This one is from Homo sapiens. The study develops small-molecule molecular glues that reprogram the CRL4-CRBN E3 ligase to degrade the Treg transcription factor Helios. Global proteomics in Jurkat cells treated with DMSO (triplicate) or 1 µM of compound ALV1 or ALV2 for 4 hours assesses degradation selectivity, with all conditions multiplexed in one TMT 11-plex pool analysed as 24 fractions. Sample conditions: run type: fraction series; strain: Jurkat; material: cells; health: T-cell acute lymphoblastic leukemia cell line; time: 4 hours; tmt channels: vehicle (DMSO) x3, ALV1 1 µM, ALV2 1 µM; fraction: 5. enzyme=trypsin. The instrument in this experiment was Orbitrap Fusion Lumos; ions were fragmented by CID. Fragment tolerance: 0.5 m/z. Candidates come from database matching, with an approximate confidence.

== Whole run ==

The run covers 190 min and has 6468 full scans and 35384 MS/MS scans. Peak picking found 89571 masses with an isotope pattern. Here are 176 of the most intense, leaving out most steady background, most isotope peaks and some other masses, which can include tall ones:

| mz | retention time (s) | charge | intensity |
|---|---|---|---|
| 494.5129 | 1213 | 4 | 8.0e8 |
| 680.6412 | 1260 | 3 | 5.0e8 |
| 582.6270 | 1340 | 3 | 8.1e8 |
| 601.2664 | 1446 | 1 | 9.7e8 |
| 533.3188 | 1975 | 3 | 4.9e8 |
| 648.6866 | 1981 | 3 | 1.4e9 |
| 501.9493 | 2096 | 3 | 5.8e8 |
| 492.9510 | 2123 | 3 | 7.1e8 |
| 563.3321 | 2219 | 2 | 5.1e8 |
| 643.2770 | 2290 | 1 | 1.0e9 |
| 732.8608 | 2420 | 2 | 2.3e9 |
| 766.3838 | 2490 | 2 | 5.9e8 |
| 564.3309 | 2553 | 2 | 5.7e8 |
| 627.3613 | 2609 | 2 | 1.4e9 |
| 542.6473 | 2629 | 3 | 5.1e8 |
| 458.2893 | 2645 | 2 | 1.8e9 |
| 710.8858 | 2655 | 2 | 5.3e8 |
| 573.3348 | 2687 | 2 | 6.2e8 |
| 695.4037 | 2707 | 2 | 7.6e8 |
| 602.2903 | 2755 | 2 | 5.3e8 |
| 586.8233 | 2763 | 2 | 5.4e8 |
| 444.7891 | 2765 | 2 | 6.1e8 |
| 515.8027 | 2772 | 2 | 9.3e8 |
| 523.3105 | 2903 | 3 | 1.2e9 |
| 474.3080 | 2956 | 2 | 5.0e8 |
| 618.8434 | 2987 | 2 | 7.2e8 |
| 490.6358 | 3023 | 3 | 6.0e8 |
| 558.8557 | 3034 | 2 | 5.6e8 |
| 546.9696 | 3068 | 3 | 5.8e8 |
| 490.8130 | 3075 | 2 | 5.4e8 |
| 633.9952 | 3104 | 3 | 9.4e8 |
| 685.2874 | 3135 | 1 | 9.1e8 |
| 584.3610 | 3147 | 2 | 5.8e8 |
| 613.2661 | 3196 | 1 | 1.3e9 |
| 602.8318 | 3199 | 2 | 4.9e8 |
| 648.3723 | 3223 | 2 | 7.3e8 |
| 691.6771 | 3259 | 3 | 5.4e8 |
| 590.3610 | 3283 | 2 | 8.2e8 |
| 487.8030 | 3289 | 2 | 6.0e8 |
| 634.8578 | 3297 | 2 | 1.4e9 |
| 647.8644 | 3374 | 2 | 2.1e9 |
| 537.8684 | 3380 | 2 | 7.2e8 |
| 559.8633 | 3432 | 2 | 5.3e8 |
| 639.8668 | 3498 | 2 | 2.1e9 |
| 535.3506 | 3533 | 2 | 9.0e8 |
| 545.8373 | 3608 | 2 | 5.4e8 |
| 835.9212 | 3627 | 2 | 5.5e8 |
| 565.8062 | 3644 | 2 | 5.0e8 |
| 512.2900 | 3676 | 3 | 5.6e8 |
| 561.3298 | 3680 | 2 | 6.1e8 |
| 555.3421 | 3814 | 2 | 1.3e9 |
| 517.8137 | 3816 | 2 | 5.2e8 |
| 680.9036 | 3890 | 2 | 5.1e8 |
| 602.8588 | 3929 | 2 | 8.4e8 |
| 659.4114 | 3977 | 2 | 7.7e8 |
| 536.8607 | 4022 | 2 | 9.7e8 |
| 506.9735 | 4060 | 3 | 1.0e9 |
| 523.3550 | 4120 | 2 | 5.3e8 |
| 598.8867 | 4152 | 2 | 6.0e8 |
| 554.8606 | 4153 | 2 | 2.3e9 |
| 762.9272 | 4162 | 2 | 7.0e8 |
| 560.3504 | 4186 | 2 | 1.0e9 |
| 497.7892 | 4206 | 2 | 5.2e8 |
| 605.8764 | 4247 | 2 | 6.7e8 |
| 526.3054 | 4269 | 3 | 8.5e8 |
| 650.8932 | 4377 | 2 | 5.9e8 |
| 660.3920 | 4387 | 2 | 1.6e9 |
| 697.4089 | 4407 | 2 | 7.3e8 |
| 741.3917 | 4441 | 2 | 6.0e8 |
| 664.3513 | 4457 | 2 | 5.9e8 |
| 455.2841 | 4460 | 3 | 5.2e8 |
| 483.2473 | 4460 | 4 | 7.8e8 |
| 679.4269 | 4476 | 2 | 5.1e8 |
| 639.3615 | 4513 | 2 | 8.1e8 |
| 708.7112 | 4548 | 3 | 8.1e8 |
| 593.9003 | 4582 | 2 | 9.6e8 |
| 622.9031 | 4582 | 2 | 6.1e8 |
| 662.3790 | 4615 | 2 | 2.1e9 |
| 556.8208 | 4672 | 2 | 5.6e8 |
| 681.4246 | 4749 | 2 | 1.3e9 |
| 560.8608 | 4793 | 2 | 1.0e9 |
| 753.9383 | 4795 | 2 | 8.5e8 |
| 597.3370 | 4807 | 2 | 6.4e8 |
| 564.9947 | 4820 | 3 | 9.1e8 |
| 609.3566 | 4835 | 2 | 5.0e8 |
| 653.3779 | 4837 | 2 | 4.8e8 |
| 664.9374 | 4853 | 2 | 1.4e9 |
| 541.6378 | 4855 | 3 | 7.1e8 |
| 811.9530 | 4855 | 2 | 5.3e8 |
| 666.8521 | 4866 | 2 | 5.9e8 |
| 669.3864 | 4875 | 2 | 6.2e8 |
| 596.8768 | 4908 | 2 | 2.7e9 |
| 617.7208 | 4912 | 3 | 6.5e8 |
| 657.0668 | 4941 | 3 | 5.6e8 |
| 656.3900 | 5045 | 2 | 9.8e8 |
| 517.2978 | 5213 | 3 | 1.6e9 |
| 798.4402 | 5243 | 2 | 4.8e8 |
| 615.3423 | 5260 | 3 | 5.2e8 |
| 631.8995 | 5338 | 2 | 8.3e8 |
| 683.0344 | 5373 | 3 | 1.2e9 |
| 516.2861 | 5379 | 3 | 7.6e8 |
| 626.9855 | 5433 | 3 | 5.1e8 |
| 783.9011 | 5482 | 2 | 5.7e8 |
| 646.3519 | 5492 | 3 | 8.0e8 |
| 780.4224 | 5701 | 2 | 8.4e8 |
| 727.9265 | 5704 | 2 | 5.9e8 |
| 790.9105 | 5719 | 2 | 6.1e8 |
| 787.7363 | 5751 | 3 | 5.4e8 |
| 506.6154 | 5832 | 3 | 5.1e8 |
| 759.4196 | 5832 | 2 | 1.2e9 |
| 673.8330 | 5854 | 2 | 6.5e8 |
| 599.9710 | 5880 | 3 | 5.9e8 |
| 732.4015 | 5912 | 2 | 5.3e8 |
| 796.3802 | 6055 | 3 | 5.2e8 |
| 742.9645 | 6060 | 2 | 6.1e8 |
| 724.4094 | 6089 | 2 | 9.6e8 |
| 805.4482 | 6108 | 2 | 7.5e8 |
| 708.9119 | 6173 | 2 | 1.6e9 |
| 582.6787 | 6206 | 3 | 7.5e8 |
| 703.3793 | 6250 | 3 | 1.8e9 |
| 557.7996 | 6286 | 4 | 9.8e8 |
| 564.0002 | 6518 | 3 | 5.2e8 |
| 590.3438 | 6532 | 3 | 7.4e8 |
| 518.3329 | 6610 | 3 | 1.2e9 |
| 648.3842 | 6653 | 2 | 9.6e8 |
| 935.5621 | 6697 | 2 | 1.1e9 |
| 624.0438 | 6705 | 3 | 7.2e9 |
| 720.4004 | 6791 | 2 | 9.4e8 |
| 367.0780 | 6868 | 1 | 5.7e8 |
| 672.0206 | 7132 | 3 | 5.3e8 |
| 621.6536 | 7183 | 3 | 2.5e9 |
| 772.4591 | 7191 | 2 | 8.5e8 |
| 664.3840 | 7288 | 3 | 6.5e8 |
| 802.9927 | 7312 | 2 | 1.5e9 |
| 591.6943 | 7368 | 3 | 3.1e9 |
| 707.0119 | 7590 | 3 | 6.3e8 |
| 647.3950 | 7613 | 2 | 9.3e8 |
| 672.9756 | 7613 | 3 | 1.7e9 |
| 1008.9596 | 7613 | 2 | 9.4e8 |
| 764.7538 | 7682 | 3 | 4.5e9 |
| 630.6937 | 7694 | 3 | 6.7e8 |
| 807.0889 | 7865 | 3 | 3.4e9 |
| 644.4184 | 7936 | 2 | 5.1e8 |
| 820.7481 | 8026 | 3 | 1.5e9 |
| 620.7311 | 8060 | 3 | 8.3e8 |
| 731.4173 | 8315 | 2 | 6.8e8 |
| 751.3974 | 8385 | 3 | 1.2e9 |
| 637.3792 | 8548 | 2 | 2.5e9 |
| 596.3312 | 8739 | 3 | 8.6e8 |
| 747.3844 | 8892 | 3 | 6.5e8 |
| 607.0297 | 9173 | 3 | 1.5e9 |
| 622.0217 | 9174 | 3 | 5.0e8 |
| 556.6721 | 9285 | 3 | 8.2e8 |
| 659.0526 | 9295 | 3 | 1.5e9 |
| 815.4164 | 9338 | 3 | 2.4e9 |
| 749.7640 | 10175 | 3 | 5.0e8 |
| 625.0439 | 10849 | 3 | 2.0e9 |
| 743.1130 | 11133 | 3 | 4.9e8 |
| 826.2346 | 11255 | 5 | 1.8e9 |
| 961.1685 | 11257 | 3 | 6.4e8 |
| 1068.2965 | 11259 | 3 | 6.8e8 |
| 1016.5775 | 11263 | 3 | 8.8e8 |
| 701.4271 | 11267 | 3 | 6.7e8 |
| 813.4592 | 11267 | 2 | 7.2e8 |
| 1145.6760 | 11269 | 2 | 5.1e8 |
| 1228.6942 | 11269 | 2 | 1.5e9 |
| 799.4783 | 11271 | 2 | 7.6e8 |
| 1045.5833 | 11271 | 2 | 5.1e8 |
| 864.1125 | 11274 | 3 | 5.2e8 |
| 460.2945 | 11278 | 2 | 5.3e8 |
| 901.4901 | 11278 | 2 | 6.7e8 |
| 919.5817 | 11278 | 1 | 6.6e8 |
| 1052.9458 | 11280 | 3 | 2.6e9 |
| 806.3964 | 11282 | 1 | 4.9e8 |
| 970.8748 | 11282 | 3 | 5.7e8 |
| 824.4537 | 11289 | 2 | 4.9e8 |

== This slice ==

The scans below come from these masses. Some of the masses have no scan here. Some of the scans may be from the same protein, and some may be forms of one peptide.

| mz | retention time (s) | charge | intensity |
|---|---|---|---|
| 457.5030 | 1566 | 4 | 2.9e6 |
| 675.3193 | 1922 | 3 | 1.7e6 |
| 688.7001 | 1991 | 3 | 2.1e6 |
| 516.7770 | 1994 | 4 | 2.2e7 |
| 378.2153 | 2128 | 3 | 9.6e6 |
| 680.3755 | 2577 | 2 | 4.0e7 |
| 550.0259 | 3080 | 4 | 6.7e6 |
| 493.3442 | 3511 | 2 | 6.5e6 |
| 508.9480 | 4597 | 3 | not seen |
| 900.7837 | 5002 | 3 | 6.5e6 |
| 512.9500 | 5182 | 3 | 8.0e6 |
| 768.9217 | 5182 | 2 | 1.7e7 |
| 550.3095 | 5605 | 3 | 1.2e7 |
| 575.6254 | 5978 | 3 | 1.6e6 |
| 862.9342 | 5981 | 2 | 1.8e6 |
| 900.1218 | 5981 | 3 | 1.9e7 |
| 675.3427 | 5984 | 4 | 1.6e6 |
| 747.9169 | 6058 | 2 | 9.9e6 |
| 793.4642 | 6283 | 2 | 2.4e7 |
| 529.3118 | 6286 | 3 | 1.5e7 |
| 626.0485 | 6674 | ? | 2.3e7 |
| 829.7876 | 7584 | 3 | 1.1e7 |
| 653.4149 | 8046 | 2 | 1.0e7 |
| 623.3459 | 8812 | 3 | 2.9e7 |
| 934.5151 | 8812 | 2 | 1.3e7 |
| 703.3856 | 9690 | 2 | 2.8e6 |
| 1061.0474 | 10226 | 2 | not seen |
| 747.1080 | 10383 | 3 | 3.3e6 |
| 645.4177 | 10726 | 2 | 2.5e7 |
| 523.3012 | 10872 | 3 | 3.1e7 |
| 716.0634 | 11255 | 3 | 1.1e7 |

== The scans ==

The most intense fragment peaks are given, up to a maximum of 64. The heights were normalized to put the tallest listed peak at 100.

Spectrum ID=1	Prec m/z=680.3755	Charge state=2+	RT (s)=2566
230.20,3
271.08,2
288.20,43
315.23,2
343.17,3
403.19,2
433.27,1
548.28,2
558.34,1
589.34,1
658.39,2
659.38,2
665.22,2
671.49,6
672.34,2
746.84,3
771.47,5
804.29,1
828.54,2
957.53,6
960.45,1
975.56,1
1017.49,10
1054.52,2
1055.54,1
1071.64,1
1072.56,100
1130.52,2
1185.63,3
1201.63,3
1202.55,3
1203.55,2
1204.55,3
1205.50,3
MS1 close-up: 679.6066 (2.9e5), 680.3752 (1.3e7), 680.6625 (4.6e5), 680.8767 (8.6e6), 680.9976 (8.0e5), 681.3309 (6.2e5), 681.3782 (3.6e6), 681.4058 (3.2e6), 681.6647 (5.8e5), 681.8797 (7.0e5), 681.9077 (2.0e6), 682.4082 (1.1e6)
Proposed sequence: (tmt)-IGGTNVGEDIR
Estimated probability: 99%
Alternative assignments: none found
Annotation: y2-17 271.08 | y2 288.20 | a1 315.23 | b1 343.17 | y3 403.19 | b4 558.34 | b6 771.47 | b7 828.54 | b8 957.53 | y10 1017.49 | b9-18 1054.52 | b9 1072.56 | b10 1185.63

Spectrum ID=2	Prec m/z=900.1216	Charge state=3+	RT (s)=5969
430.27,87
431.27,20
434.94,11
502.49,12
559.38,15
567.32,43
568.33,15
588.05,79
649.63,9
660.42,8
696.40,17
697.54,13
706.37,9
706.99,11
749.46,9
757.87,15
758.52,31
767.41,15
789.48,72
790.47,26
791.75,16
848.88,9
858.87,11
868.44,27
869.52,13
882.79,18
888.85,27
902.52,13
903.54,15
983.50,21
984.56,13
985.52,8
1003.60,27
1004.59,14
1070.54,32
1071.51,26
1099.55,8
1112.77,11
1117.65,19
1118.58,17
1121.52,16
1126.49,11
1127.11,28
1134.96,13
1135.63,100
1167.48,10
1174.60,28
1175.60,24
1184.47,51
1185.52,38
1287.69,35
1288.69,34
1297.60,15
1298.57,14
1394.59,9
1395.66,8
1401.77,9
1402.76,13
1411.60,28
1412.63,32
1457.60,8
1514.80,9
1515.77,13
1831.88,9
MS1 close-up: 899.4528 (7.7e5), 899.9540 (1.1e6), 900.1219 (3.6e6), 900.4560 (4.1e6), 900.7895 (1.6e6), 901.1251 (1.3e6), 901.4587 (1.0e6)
Proposed sequence: (tmt)-SLETEITNGINLNSDTAEHPGTR
Estimated probability: 99%
Alternative assignments: none found
Annotation: y4 or b2 430.27 | y8^2 434.94 | b7^2 502.49 | b3 559.38 | y5 567.32 | y5 13C 568.33 | b9^2 588.05 | y12^2 649.63 | b4 660.42 | y6 696.40 | y13^2 706.37 | b12^2 757.87 | y7 767.41 | b5 789.48 | b5 13C 790.47 | y15^2 791.75 | y16^2 848.88 | b14^2 858.87 | y8 868.44 | y8 13C 869.52 | b6 902.52 | y9 983.50 | y9 13C 984.56 | b7 1003.60 | b7 13C 1004.59 | y10 1070.54 | y10 13C 1071.51 | b8-18 1099.55 | b8 1117.65 | b8 13C 1118.58 | y21^2 or b19^2 1134.96 | y11-17 1167.48 | b9 1174.60 | b9 13C 1175.60 | y11 1184.47 | y11 13C 1185.52 | b10 1287.69 | b10 13C 1288.69 | y12 1297.60 | y12 13C 1298.57 | b11 1401.77 | y13 1411.60 | b12 1514.80

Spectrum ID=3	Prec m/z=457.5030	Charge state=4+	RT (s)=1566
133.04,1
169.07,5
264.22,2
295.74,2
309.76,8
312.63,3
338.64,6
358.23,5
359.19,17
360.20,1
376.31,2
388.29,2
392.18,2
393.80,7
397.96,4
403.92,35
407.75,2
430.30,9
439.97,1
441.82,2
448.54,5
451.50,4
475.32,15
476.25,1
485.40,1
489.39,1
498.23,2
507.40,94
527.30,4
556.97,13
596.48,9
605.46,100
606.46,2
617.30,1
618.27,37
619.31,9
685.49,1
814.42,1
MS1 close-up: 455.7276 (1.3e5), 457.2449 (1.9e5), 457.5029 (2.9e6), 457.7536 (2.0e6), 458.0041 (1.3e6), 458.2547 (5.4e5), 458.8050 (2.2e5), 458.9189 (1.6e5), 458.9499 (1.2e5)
Proposed sequence: (tmt)-EVC(cam)PVTHRPALYR
Estimated probability: 99%
Alternative assignments: none found
Annotation: b3^2 309.76 | y8^3 338.64 | b4^2 358.23 | b1 359.19 | b1 13C 360.20 | y6^2 388.29 | y10^3 or b8^3 403.92 | a2 430.30 | y8^2 507.40 | y9^2 556.97 | y10-18^2 or b8-17^2 596.48 | y10^2 605.46 | b3 618.27 | y5 619.31 | b5 814.42

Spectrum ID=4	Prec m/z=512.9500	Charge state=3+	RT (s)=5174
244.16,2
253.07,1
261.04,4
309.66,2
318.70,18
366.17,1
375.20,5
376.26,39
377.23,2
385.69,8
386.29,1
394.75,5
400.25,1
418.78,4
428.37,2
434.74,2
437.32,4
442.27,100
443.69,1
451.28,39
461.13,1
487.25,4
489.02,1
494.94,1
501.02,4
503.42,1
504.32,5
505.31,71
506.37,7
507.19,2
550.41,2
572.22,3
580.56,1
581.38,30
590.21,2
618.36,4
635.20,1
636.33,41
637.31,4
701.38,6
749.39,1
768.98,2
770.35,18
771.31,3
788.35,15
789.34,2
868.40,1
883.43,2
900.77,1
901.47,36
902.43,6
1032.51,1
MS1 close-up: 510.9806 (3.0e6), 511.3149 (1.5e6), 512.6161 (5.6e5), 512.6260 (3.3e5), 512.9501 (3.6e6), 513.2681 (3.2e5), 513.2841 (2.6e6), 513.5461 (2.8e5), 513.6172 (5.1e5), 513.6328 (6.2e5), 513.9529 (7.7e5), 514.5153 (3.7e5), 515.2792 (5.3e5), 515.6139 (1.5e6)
Proposed sequence: (tmt)-QDVESLMEK(tmt)
Estimated probability: 99%
Alternative assignments: none found
Annotation: y3^2 318.70 | y4^2 375.20 | y1 376.26 | y1 13C 377.23 | b5-18^2 385.69 | b5^2 394.75 | y5^2 418.78 | b6-18^2 442.27 | b6^2 451.28 | y2-18 487.25 | y2 505.31 | y2 13C 506.37 | b8^2 581.38 | y3-18 618.36 | y3 636.33 | y3 13C 637.31 | b4 701.38 | y4 749.39 | b5-18 770.35 | b5-18 13C 771.31 | b5 788.35 | b5 13C 789.34 | b6-18 883.43 | b6 901.47 | b6 13C 902.43 | b7 1032.51

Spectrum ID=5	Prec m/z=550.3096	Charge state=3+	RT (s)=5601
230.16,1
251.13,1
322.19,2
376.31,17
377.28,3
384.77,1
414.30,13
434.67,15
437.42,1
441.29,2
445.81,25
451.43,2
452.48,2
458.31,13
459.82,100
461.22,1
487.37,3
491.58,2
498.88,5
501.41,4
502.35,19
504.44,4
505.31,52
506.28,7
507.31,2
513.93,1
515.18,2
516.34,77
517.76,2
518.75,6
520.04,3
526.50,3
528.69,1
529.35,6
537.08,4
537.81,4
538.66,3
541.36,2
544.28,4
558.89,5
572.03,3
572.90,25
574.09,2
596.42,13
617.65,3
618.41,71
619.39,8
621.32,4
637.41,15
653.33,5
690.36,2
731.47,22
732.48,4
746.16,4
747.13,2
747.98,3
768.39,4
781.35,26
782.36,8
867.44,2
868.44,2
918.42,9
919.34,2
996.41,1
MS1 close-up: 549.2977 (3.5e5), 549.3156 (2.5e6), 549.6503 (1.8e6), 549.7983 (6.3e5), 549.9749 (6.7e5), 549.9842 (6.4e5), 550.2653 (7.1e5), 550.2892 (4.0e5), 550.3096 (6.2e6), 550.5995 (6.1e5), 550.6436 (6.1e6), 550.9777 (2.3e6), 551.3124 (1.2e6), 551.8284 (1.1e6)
Proposed sequence: (tmt)-IDYC(cam)HLIEK(tmt)
Estimated probability: 99%
Alternative assignments: none found
Annotation: y1 376.31 | y1 13C 377.28 | y5^2 434.67 | b2 458.31 | b5^2 459.82 | y2-18 487.37 | y2 505.31 | y2 13C 506.28 | b6^2 516.34 | b7^2 572.90 | y7^2 596.42 | y3 618.41 | y3 13C 619.39 | b3 621.32 | b8^2 637.41 | y4 731.47 | y4 13C 732.48 | b4 781.35 | b4 13C 782.36 | b5 918.42 | b5 13C 919.34

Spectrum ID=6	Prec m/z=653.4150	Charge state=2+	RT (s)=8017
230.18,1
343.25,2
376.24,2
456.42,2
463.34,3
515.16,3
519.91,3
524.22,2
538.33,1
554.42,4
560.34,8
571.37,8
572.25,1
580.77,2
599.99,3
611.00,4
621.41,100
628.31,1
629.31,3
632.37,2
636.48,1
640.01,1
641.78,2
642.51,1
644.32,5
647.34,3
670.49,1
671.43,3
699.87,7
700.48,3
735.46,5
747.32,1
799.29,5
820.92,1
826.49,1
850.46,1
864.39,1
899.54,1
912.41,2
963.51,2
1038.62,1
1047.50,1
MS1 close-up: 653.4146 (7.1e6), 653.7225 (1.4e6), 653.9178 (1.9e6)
Proposed sequence: (tmt)-ILDVM(ox)LK(tmt)
Estimated probability: 90%
Alternative assignments: none found
Annotation: b1 343.25 | y1 376.24 | b2 456.42 | b3 571.37 | b3 13C 572.25 | precursor-18^2 644.32 | y4 735.46 | b6-18 912.41 | y6 963.51

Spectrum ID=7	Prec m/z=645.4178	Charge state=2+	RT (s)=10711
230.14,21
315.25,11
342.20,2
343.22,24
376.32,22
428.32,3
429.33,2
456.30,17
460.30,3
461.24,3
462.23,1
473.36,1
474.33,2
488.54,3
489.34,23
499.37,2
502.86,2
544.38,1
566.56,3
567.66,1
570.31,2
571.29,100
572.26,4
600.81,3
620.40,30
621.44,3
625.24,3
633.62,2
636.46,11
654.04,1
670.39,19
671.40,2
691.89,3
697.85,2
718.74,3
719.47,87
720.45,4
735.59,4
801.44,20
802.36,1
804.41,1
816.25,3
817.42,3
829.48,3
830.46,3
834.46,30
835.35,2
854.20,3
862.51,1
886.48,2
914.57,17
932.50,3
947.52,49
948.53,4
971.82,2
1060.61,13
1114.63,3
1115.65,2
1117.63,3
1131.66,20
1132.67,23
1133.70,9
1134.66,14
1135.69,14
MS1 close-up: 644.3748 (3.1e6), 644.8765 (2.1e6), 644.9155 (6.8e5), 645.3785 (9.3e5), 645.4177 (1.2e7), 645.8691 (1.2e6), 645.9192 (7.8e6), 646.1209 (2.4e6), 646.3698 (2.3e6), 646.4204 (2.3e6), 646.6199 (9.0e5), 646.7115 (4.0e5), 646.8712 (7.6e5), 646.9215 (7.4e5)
Against scan 6, the neutral mass is about 15.99 Da lighter. Shared peaks include scan 6's b1, b2, b3 and y1. Moved by the same mass: scan 6's y4 to 719.47, y6 to 947.52.
Proposed sequence: (tmt)-ILDVMLK(tmt)
Estimated probability: 99%
Alternative assignments: none found
Annotation: a1 315.25 | b1 343.22 | y1 376.32 | a2 428.32 | b2 456.30 | y2 489.34 | b3 571.29 | b3 13C 572.26 | y3 620.40 | y3 13C 621.44 | precursor-18^2 636.46 | b4 670.39 | b4 13C 671.40 | y4 719.47 | y4 13C 720.45 | b5 801.44 | b5 13C 802.36 | y5-17 817.42 | y5 834.46 | y5 13C 835.35 | b6 914.57 | y6 947.52 | y6 13C 948.53

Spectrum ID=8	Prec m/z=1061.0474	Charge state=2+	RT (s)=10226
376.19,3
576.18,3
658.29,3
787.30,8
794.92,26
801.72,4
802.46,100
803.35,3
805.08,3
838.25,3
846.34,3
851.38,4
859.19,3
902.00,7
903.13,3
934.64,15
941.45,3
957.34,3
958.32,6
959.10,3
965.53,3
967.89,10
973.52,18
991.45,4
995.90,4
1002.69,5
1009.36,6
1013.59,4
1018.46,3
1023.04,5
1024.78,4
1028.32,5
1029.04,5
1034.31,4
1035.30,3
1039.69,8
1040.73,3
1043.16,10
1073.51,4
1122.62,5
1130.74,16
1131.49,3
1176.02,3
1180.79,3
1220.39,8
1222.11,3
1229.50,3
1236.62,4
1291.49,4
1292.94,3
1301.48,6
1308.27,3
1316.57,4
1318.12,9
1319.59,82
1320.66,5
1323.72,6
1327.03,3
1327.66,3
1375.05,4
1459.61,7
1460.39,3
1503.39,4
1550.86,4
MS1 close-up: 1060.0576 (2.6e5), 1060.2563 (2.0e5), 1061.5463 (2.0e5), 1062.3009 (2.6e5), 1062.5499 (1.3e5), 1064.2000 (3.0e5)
Proposed sequence: (ac)-ATSIGVSFSVGDGVPEAEK(tmt)
Estimated probability: 99%
Alternative assignments: none found
Annotation: y1 376.19 | y3 576.18 | b7 658.29 | b8-18 787.30 | y5 802.46 | y5 13C 803.35 | y7-17 941.45 | b10-18 973.52 | b10 991.45 | y8 1073.51 | y9 1130.74 | y10 1229.50 | b14-18 1301.48 | y11 1316.57 | b14 1319.59 | b14 13C 1320.66 | y13 1550.86

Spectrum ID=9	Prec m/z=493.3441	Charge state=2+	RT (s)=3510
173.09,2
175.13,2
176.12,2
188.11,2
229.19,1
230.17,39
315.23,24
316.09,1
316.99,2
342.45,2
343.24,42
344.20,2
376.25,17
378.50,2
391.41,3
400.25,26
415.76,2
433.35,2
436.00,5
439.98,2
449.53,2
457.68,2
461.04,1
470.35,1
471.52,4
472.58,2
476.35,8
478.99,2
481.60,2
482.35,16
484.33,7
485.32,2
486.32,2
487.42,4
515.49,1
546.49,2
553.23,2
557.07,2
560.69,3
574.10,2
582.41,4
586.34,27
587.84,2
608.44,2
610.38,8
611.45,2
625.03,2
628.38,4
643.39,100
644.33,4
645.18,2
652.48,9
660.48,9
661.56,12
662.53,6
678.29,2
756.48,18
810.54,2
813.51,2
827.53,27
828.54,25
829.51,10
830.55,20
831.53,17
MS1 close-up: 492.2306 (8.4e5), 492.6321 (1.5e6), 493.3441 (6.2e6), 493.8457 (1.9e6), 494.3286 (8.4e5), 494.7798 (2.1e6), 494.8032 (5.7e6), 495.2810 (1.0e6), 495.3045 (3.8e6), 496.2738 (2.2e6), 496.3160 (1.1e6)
Proposed sequence: no peptide assigned

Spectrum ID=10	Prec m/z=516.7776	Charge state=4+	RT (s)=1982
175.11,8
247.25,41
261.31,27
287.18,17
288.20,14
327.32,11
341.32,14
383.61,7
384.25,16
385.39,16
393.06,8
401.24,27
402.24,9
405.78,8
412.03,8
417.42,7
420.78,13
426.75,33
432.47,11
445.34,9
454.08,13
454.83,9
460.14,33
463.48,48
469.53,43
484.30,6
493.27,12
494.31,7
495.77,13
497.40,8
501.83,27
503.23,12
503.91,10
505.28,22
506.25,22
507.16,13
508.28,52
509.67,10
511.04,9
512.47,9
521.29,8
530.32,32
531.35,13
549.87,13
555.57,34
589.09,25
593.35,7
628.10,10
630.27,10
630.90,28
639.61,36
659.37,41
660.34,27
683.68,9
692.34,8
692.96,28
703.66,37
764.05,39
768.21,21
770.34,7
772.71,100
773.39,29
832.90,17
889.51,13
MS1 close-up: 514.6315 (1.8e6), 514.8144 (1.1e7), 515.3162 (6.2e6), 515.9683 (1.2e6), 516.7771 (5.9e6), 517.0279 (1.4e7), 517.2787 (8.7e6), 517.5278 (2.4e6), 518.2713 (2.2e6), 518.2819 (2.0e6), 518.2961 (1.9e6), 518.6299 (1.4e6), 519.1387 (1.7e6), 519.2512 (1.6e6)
Proposed sequence: (tmt)-GPHC(cam)ERPLTQEELLR
Estimated probability: 99%
Alternative assignments: none found
Annotation: y1 175.11 | b3^2 261.31 | b1 287.18 | b4^2 341.32 | b2 384.25 | y3 401.24 | y3 13C 402.24 | b5^2 405.78 | b9^3 426.75 | b10^3 469.53 | a3 493.27 | b3-18 503.23 | b3 521.29 | y4 530.32 | y4 13C 531.35 | y9^2 549.87 | b12^3 555.57 | b8^2 589.09 | y10^2 628.10 | b9^2 639.61 | y5 659.37 | y11^2 692.34 | b10^2 703.66 | b11^2 768.21 | y6-17 770.34 | y12^2 772.71

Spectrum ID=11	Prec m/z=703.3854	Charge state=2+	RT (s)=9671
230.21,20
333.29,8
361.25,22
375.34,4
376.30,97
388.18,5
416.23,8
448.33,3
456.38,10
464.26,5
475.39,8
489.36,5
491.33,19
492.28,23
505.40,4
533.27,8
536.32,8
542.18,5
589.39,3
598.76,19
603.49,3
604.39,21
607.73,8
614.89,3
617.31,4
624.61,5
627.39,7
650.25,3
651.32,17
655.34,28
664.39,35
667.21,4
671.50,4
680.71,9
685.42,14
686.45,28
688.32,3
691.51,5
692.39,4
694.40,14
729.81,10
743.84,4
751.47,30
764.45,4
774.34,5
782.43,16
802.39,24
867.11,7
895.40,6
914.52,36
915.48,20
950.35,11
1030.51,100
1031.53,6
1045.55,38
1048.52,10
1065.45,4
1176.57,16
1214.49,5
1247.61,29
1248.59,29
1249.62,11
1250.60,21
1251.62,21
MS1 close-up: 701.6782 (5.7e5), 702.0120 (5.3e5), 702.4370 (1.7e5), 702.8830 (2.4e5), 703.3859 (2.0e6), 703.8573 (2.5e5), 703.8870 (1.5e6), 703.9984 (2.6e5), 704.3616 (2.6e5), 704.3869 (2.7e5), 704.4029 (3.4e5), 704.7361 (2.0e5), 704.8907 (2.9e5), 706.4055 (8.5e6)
Proposed sequence: (tmt)-MMYFLDK(tmt)
Estimated probability: 99%
Alternative assignments: none found
Annotation: a1 333.29 | b1 361.25 | y1 376.30 | a2 464.26 | y2 491.33 | b2 492.28 | y3 604.39 | a3 627.39 | b3 655.34 | precursor-18^2 694.40 | y4 751.47 | a4 774.34 | b4 802.39 | y5 914.52 | b5 915.48 | b6 1030.51 | b6 13C 1031.53 | y6 1045.55

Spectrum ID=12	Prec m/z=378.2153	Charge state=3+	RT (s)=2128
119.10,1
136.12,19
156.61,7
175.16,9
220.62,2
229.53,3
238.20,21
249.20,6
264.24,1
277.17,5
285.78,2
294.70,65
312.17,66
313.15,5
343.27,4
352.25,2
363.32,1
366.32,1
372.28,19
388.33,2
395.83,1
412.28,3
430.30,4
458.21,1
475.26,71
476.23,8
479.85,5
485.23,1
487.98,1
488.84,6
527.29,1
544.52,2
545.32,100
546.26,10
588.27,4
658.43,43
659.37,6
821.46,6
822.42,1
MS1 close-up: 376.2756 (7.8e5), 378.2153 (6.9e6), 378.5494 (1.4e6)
Proposed sequence: (tmt)-LSDLYHR
Estimated probability: 99%
Alternative assignments: none found
Annotation: imm. Y 136.12 | y2^2 156.61 | y1 175.16 | y3^2 238.20 | y4^2 294.70 | y2 312.17 | b1 343.27 | y5^2 352.25 | precursor-18^3 372.28 | b2-18 412.28 | b2 430.30 | y3 475.26 | y3 13C 476.23 | b6^2 479.85 | b3 545.32 | b3 13C 546.26 | y4 588.27 | b4 658.43 | b4 13C 659.37 | b5 821.46 | b5 13C 822.42

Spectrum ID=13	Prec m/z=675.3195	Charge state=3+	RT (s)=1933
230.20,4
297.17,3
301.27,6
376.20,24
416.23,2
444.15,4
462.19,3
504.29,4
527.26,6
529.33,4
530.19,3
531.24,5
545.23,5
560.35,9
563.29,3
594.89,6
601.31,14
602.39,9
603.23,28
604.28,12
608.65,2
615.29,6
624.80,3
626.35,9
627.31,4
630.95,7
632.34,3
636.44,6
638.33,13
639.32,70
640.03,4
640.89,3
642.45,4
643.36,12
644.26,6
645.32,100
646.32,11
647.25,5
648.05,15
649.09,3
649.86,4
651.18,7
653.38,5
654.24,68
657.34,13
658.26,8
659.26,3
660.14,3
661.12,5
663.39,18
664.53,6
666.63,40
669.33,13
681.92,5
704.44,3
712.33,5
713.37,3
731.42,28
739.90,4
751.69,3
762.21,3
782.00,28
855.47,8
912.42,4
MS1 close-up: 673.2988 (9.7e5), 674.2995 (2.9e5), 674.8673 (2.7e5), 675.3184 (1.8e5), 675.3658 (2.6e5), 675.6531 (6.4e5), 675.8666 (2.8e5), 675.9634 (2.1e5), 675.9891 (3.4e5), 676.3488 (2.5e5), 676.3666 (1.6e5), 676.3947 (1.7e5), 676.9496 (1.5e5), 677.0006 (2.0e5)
Proposed sequence: EANFTVSSMHGDM(ox)PQK(tmt)
Estimated probability: 80%
Alternative assignments: EANFTVSSM(ox)HGDMPQK(tmt) - 20%
These differ only in where the modification sits.
Annotation (first sequence): y1 376.20 | b4-18 444.15 | b4 462.19 | y2 504.29 | b5-18 545.23 | b5 563.29 | y8^2 594.89 | y3 601.31 | y9^2 638.33 | b6-17 645.32 | b6-17 13C 646.32 | precursor-18^3 669.33 | y10^2 681.92 | b13^2 712.33 | y12^2 782.00 | y13^2 855.47 | y14^2 912.42

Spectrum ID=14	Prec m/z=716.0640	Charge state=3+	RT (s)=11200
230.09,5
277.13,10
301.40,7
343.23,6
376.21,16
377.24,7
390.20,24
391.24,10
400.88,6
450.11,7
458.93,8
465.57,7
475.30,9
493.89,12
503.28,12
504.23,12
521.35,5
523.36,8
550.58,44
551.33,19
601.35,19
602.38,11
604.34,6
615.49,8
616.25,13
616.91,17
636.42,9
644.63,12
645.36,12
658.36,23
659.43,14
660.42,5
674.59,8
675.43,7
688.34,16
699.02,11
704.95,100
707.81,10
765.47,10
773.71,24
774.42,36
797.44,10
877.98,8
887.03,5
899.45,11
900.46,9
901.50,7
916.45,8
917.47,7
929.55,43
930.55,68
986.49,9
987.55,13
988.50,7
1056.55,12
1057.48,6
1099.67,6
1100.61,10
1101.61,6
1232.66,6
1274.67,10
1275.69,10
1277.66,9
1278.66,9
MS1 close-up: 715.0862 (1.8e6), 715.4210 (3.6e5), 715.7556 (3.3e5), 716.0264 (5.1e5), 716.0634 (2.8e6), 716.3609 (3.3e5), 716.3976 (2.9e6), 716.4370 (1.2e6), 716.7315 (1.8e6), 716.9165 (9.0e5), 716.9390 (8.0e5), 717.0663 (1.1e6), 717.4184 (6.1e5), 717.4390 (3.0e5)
Proposed sequence: (tmt)-LPVGGFADLMGSNGPQK(tmt)
Estimated probability: 90%
Alternative assignments: none found
Annotation: y3^2 301.40 | b1 343.23 | y1 376.21 | y7^2 458.93 | b8^2 493.89 | y2 504.23 | b3-18 521.35 | b9^2 550.58 | y3 601.35 | b10^2 616.25 | b11^2 644.63 | y4 658.36 | b12^2 688.34 | b14^2 773.71 | y7-17 899.45 | y7 916.45 | b8 986.49 | b9 1099.67

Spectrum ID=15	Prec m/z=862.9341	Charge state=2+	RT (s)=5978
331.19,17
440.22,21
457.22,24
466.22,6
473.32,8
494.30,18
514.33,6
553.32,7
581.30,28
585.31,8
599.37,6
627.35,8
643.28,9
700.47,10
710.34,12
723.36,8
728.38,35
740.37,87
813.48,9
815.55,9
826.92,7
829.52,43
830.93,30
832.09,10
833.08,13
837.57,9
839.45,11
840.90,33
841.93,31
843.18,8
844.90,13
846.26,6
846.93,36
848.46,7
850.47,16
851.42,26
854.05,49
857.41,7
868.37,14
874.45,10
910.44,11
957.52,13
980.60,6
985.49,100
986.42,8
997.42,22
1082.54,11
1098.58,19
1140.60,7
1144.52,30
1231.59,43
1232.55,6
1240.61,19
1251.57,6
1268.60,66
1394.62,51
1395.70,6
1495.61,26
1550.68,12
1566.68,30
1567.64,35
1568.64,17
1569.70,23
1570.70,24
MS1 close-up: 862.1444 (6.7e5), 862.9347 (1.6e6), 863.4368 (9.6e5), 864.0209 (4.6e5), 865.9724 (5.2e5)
Proposed sequence: (tmt)-TYSFEQPWPNAR
Estimated probability: 99%
Alternative assignments: none found
Annotation: b1 331.19 | y4-17 440.22 | y4 457.22 | a2 466.22 | b2 494.30 | a3 553.32 | b3 581.30 | y5 643.28 | a4 700.47 | b4-18 710.34 | y6-17 723.36 | b4 728.38 | y6 740.37 | a5 829.52 | b5-18 839.45 | y7-18 850.47 | y7-17 851.42 | precursor-18^2 854.05 | b5 857.41 | y7 868.37 | a6 957.52 | b6 985.49 | b6 13C 986.42 | y8 997.42 | b7 1082.54 | y9 1144.52 | y10 1231.59 | y10 13C 1232.55 | a8 1240.61 | b8-17 1251.57 | b8 1268.60 | y11 1394.62 | y11 13C 1395.70 | b11 1550.68

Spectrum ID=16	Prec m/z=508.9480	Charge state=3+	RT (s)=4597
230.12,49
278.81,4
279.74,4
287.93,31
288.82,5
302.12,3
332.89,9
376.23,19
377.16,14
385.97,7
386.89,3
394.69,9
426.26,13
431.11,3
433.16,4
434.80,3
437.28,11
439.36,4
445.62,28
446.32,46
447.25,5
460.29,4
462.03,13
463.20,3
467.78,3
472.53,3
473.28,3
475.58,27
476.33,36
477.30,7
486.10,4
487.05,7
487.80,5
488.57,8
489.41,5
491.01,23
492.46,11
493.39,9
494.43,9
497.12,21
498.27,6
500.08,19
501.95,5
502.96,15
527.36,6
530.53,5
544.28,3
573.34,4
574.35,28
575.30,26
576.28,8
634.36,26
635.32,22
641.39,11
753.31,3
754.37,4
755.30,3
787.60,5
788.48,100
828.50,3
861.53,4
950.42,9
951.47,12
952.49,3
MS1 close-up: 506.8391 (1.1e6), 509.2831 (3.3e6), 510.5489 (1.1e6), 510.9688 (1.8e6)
Proposed sequence: unassigned

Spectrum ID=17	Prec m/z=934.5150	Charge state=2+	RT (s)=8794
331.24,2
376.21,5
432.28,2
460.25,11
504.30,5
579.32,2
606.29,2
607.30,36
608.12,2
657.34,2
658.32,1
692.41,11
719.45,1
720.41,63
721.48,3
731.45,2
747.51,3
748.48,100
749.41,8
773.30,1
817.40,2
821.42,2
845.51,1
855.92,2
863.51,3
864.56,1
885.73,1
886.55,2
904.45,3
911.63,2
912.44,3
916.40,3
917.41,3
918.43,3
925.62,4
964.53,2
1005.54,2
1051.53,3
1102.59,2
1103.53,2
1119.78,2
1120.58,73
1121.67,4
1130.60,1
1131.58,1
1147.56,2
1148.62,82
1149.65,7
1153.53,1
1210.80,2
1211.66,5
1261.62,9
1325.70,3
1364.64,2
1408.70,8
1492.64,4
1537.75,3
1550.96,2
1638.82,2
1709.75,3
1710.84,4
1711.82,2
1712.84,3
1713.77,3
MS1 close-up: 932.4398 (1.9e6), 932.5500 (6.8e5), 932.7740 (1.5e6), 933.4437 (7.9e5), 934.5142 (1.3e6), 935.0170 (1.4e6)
Proposed sequence: (tmt)-TEFIPSTDPFQK(tmt)
Estimated probability: 99%
Alternative assignments: none found
Annotation: y1 376.21 | a2 432.28 | b2 460.25 | y2 504.30 | a3 579.32 | b3 607.30 | b3 13C 608.12 | a4 692.41 | b4 720.41 | b4 13C 721.48 | y4 748.48 | y4 13C 749.41 | b5 817.40 | y5 863.51 | y5 13C 864.56 | b6 904.45 | precursor-18^2 925.62 | b7 1005.54 | y7 1051.53 | b8-18 1102.59 | b8 1120.58 | b8 13C 1121.67 | y8-18 1130.60 | y8 1148.62 | y8 13C 1149.65 | y9 1261.62 | b10 1364.64 | y10 1408.70 | b11 1492.64 | y11 1537.75

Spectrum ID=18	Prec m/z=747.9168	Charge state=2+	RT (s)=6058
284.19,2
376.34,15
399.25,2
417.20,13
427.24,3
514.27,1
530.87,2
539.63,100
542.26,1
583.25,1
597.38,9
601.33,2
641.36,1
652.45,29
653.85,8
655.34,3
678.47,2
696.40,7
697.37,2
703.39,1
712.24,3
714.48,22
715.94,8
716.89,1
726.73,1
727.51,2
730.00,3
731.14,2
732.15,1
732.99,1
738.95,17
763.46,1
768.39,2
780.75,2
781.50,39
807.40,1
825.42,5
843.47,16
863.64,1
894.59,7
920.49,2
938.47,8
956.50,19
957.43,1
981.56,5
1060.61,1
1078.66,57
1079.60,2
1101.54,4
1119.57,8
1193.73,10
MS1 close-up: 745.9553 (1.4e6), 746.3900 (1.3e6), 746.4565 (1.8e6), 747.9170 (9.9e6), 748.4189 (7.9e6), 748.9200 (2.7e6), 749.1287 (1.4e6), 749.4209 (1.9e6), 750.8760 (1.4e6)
Proposed sequence: TSLDPSLEIYK(tmt)
Estimated probability: 99%
Alternative assignments: none found
Annotation: b3-18 284.19 | y1 376.34 | b4-18 399.25 | b4 417.20 | b5 514.27 | y7-18^2 530.87 | y7^2 539.63 | y8^2 597.38 | b6 601.33 | y3 652.45 | y9^2 653.85 | b7-18 696.40 | b7-18 13C 697.37 | b7 714.48 | precursor-18^2 738.95 | y4 781.50 | b8-18 825.42 | b8 843.47 | y5 894.59 | b9-18 938.47 | b9 956.50 | b9 13C 957.43 | y6 981.56 | y7 1078.66 | y7 13C 1079.60 | b10-18 1101.54 | b10 1119.57 | y8 1193.73

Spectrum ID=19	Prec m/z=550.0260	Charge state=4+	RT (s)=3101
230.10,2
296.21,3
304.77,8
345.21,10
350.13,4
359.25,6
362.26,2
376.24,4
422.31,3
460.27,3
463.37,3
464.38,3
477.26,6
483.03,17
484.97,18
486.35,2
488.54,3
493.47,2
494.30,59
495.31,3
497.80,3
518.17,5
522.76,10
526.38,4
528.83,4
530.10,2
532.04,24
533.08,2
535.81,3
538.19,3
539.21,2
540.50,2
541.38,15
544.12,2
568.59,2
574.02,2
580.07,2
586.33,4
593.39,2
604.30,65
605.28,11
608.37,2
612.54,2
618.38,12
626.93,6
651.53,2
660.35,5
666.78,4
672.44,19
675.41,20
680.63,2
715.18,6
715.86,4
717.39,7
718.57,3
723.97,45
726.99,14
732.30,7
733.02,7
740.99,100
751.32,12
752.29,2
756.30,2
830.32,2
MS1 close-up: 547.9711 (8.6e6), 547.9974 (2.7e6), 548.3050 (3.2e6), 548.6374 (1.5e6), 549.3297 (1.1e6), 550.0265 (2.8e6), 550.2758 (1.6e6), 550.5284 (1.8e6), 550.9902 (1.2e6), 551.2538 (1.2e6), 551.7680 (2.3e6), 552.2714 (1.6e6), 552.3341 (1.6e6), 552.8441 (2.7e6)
Proposed sequence: (tmt)-TYPC(cam)PPHFNHLGSDVAR
Estimated probability: 99%
Alternative assignments: none found
Annotation: y3 345.21 | y4 460.27 | y13^3 483.03 | y9^2 484.97 | b2 494.30 | b2 13C 495.31 | b11^3 532.04 | y6-18 586.33 | y6 604.30 | y6 13C 605.28 | y11^2 626.93 | b9^2 672.44 | y12^2 675.41 | y7 717.39 | y7 13C 718.57 | y13^2 723.97 | b10^2 740.99 | b4 751.32 | b4 13C 752.29

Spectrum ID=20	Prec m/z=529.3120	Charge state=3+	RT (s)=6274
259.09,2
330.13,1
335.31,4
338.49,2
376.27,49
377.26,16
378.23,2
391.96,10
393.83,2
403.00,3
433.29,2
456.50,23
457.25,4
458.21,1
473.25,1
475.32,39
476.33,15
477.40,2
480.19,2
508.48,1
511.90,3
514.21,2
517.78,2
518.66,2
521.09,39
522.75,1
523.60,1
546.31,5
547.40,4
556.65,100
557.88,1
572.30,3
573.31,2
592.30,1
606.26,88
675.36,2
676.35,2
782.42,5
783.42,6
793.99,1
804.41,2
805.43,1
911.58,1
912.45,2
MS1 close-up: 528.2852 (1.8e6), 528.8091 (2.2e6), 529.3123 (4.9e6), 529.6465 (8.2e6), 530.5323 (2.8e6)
Proposed sequence: (tmt)-VENPLEEAVK(tmt)
Estimated probability: 99%
Alternative assignments: none found
Annotation: y1 376.27 | y1 13C 377.26 | b5^2 391.96 | y5^2 403.00 | b6^2 456.50 | y2-18 457.25 | y2 475.32 | y2 13C 476.33 | b7-18^2 511.90 | b7^2 521.09 | y3 546.31 | b8^2 556.65 | b3 572.30 | b9^2 606.26 | y4 675.36 | b5 782.42 | y5 804.41 | y5 13C 805.43

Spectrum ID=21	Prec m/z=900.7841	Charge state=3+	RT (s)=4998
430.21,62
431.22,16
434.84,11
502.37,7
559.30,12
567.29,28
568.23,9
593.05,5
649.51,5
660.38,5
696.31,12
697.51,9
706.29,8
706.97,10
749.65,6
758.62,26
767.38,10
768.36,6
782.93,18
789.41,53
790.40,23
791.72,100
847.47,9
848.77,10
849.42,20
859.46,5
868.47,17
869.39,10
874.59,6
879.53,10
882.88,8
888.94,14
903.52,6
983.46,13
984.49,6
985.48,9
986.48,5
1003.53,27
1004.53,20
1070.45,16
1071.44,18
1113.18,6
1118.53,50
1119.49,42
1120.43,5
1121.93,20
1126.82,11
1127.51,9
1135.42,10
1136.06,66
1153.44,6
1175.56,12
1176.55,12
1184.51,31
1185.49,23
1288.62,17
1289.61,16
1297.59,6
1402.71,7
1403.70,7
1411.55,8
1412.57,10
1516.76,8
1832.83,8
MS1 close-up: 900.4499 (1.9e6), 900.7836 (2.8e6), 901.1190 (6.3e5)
Proposed sequence: (tmt)-SLETEITN(deam)GINLNSDTAEHPGTR isolated at M+1
Estimated probability: 90%
Alternative assignments: none found
Annotation: y4 430.21 | y4 13C 431.22 | y8^2 434.84 | b7^2 502.37 | b3 559.30 | y5 567.29 | y5 13C 568.23 | y11^2 593.05 | y12^2 649.51 | b4 660.38 | y6 696.31 | y13^2 706.29 | b12^2 758.62 | y7 767.38 | y7 13C 768.36 | b5 789.41 | b5 13C 790.40 | y15^2 791.72 | y16^2 848.77 | y8 868.47 | y8 13C 869.39 | y9 983.46 | y9 13C 984.49 | b7-18 985.48 | b7-18 13C 986.48 | b7 1003.53 | b7 13C 1004.53 | y10 1070.45 | y20^2 1071.44 | b8 1118.53 | b8 13C 1119.49 | y21^2 or b19^2 1135.42 | b9 1175.56 | y11 1184.51 | y11 13C 1185.49 | b10 1288.62 | b10 13C 1289.61 | y12 1297.59 | b11 1402.71 | b11 13C 1403.70 | y13 1411.55

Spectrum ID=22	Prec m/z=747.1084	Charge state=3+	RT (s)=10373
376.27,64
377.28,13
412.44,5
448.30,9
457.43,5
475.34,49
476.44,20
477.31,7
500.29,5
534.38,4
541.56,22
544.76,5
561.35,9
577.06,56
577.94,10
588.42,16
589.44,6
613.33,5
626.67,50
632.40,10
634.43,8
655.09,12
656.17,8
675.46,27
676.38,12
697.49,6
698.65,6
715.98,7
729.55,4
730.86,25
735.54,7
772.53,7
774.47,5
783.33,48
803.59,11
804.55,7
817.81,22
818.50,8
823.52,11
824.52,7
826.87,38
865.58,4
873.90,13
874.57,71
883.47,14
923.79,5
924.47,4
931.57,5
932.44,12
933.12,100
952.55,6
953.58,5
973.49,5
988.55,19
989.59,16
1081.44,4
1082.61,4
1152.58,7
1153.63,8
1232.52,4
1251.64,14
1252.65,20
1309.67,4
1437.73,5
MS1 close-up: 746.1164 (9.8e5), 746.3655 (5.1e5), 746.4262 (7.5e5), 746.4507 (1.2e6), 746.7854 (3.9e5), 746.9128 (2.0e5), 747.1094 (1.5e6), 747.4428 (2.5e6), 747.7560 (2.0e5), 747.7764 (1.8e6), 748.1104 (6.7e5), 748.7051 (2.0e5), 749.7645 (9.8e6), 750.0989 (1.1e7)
Proposed sequence: (tmt)-GVNPLLEEAVGQQSLVK(tmt)
Estimated probability: 99%
Alternative assignments: none found
Annotation: y1 376.27 | y1 13C 377.28 | y2 475.34 | y2 13C 476.44 | b3 500.29 | b8^2 541.56 | b9^2 577.06 | y3 588.42 | y3 13C 589.44 | b10^2 626.67 | b11^2 655.09 | y4 675.46 | y4 13C 676.38 | b13^2 783.33 | y5 803.59 | y5 13C 804.55 | b6 823.52 | b6 13C 824.52 | b14^2 826.87 | b15-18^2 873.90 | b15^2 883.47 | y6 931.57 | b16^2 932.44 | b7 952.55 | b7 13C 953.58 | y7 988.55 | b9 1152.58 | b10 1251.64

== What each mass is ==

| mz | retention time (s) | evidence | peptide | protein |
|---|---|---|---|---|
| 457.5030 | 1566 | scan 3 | (tmt)-EVC(cam)PVTHRPALYR | VPS72 |
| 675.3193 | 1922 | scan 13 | EANFTVSSMHGDM(ox)PQK(tmt) (site uncertain) | EIF4A3 |
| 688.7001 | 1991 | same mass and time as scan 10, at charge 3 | (tmt)-GPHC(cam)ERPLTQEELLR | VPS72 |
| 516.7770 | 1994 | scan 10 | (tmt)-GPHC(cam)ERPLTQEELLR | VPS72 |
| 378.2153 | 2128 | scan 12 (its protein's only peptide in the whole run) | (tmt)-LSDLYHR | MON1B (rests on one peptide) |
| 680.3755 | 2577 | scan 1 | (tmt)-IGGTNVGEDIR | EIF4A3 |
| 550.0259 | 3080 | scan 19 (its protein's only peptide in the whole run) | (tmt)-TYPC(cam)PPHFNHLGSDVAR | POLRMT (rests on one peptide) |
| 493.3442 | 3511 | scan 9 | unassigned | - |
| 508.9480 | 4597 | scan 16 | unassigned | - |
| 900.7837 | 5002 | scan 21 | (tmt)-SLETEITN(deam)GINLNSDTAEHPGTR isolated at M+1 | TOPBP1 |
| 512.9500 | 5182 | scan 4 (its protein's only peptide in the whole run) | (tmt)-QDVESLMEK(tmt) | CCDC91 (rests on one peptide) |
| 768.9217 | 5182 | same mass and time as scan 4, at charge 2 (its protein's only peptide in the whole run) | (tmt)-QDVESLMEK(tmt) | CCDC91 (rests on one peptide) |
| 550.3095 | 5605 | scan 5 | (tmt)-IDYC(cam)HLIEK(tmt) | TOPBP1 |
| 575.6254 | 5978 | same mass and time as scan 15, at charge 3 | (tmt)-TYSFEQPWPNAR | PARD3 |
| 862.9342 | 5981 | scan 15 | (tmt)-TYSFEQPWPNAR | PARD3 |
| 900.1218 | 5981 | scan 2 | (tmt)-SLETEITNGINLNSDTAEHPGTR | TOPBP1 |
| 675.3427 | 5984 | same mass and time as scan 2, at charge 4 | (tmt)-SLETEITNGINLNSDTAEHPGTR | TOPBP1 |
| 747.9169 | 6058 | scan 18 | TSLDPSLEIYK(tmt) | CCDC134 |
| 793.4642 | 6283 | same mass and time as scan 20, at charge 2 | (tmt)-VENPLEEAVK(tmt) | NAA16 |
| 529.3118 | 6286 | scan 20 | (tmt)-VENPLEEAVK(tmt) | NAA16 |
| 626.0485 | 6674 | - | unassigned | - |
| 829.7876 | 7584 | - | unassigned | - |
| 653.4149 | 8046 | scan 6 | (tmt)-ILDVM(ox)LK(tmt) | CCDC134 |
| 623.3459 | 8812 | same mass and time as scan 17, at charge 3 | (tmt)-TEFIPSTDPFQK(tmt) | CCDC134 |
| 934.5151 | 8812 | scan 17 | (tmt)-TEFIPSTDPFQK(tmt) | CCDC134 |
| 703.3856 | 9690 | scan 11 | (tmt)-MMYFLDK(tmt) | NAA16 |
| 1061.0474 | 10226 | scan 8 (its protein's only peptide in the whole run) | (ac)-ATSIGVSFSVGDGVPEAEK(tmt) | DYNLT2B (rests on one peptide) |
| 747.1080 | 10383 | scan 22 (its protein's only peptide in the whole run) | (tmt)-GVNPLLEEAVGQQSLVK(tmt) | ETAA1 (rests on one peptide) |
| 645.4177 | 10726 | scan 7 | (tmt)-ILDVMLK(tmt) | CCDC134 |
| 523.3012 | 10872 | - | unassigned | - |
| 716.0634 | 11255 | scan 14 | (tmt)-LPVGGFADLMGSNGPQK(tmt) | ITCH |

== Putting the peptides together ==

- Scans 1 and 13: 2 peptides of Eukaryotic initiation factor 4A-III (EIF4A3, P38919). These scans cover residues 141-151 and 299-314 of its 411 residues.
- Scans 2, 5 and 21: 2 peptides of DNA topoisomerase 2-binding protein 1 (TOPBP1, Q92547). These scans cover residues 747-769 and 1281-1289 of its 1522 residues.
- Scans 3 and 10: 2 peptides of Vacuolar protein sorting-associated protein 72 homolog (VPS72, Q15906). These scans cover residues 160-174 and 290-302 of its 364 residues.
- Scans 6, 7, 17 and 18: 3 peptides of Coiled-coil domain-containing protein 134 (CCDC134, Q9H6E4). These scans cover residues 26-36, 65-71 and 187-198 of its 229 residues.
- Scans 11 and 20: 2 peptides of N-alpha-acetyltransferase 16, NatA auxiliary subunit (NAA16, Q6N069). These scans cover residues 650-659 and 770-776 of its 864 residues.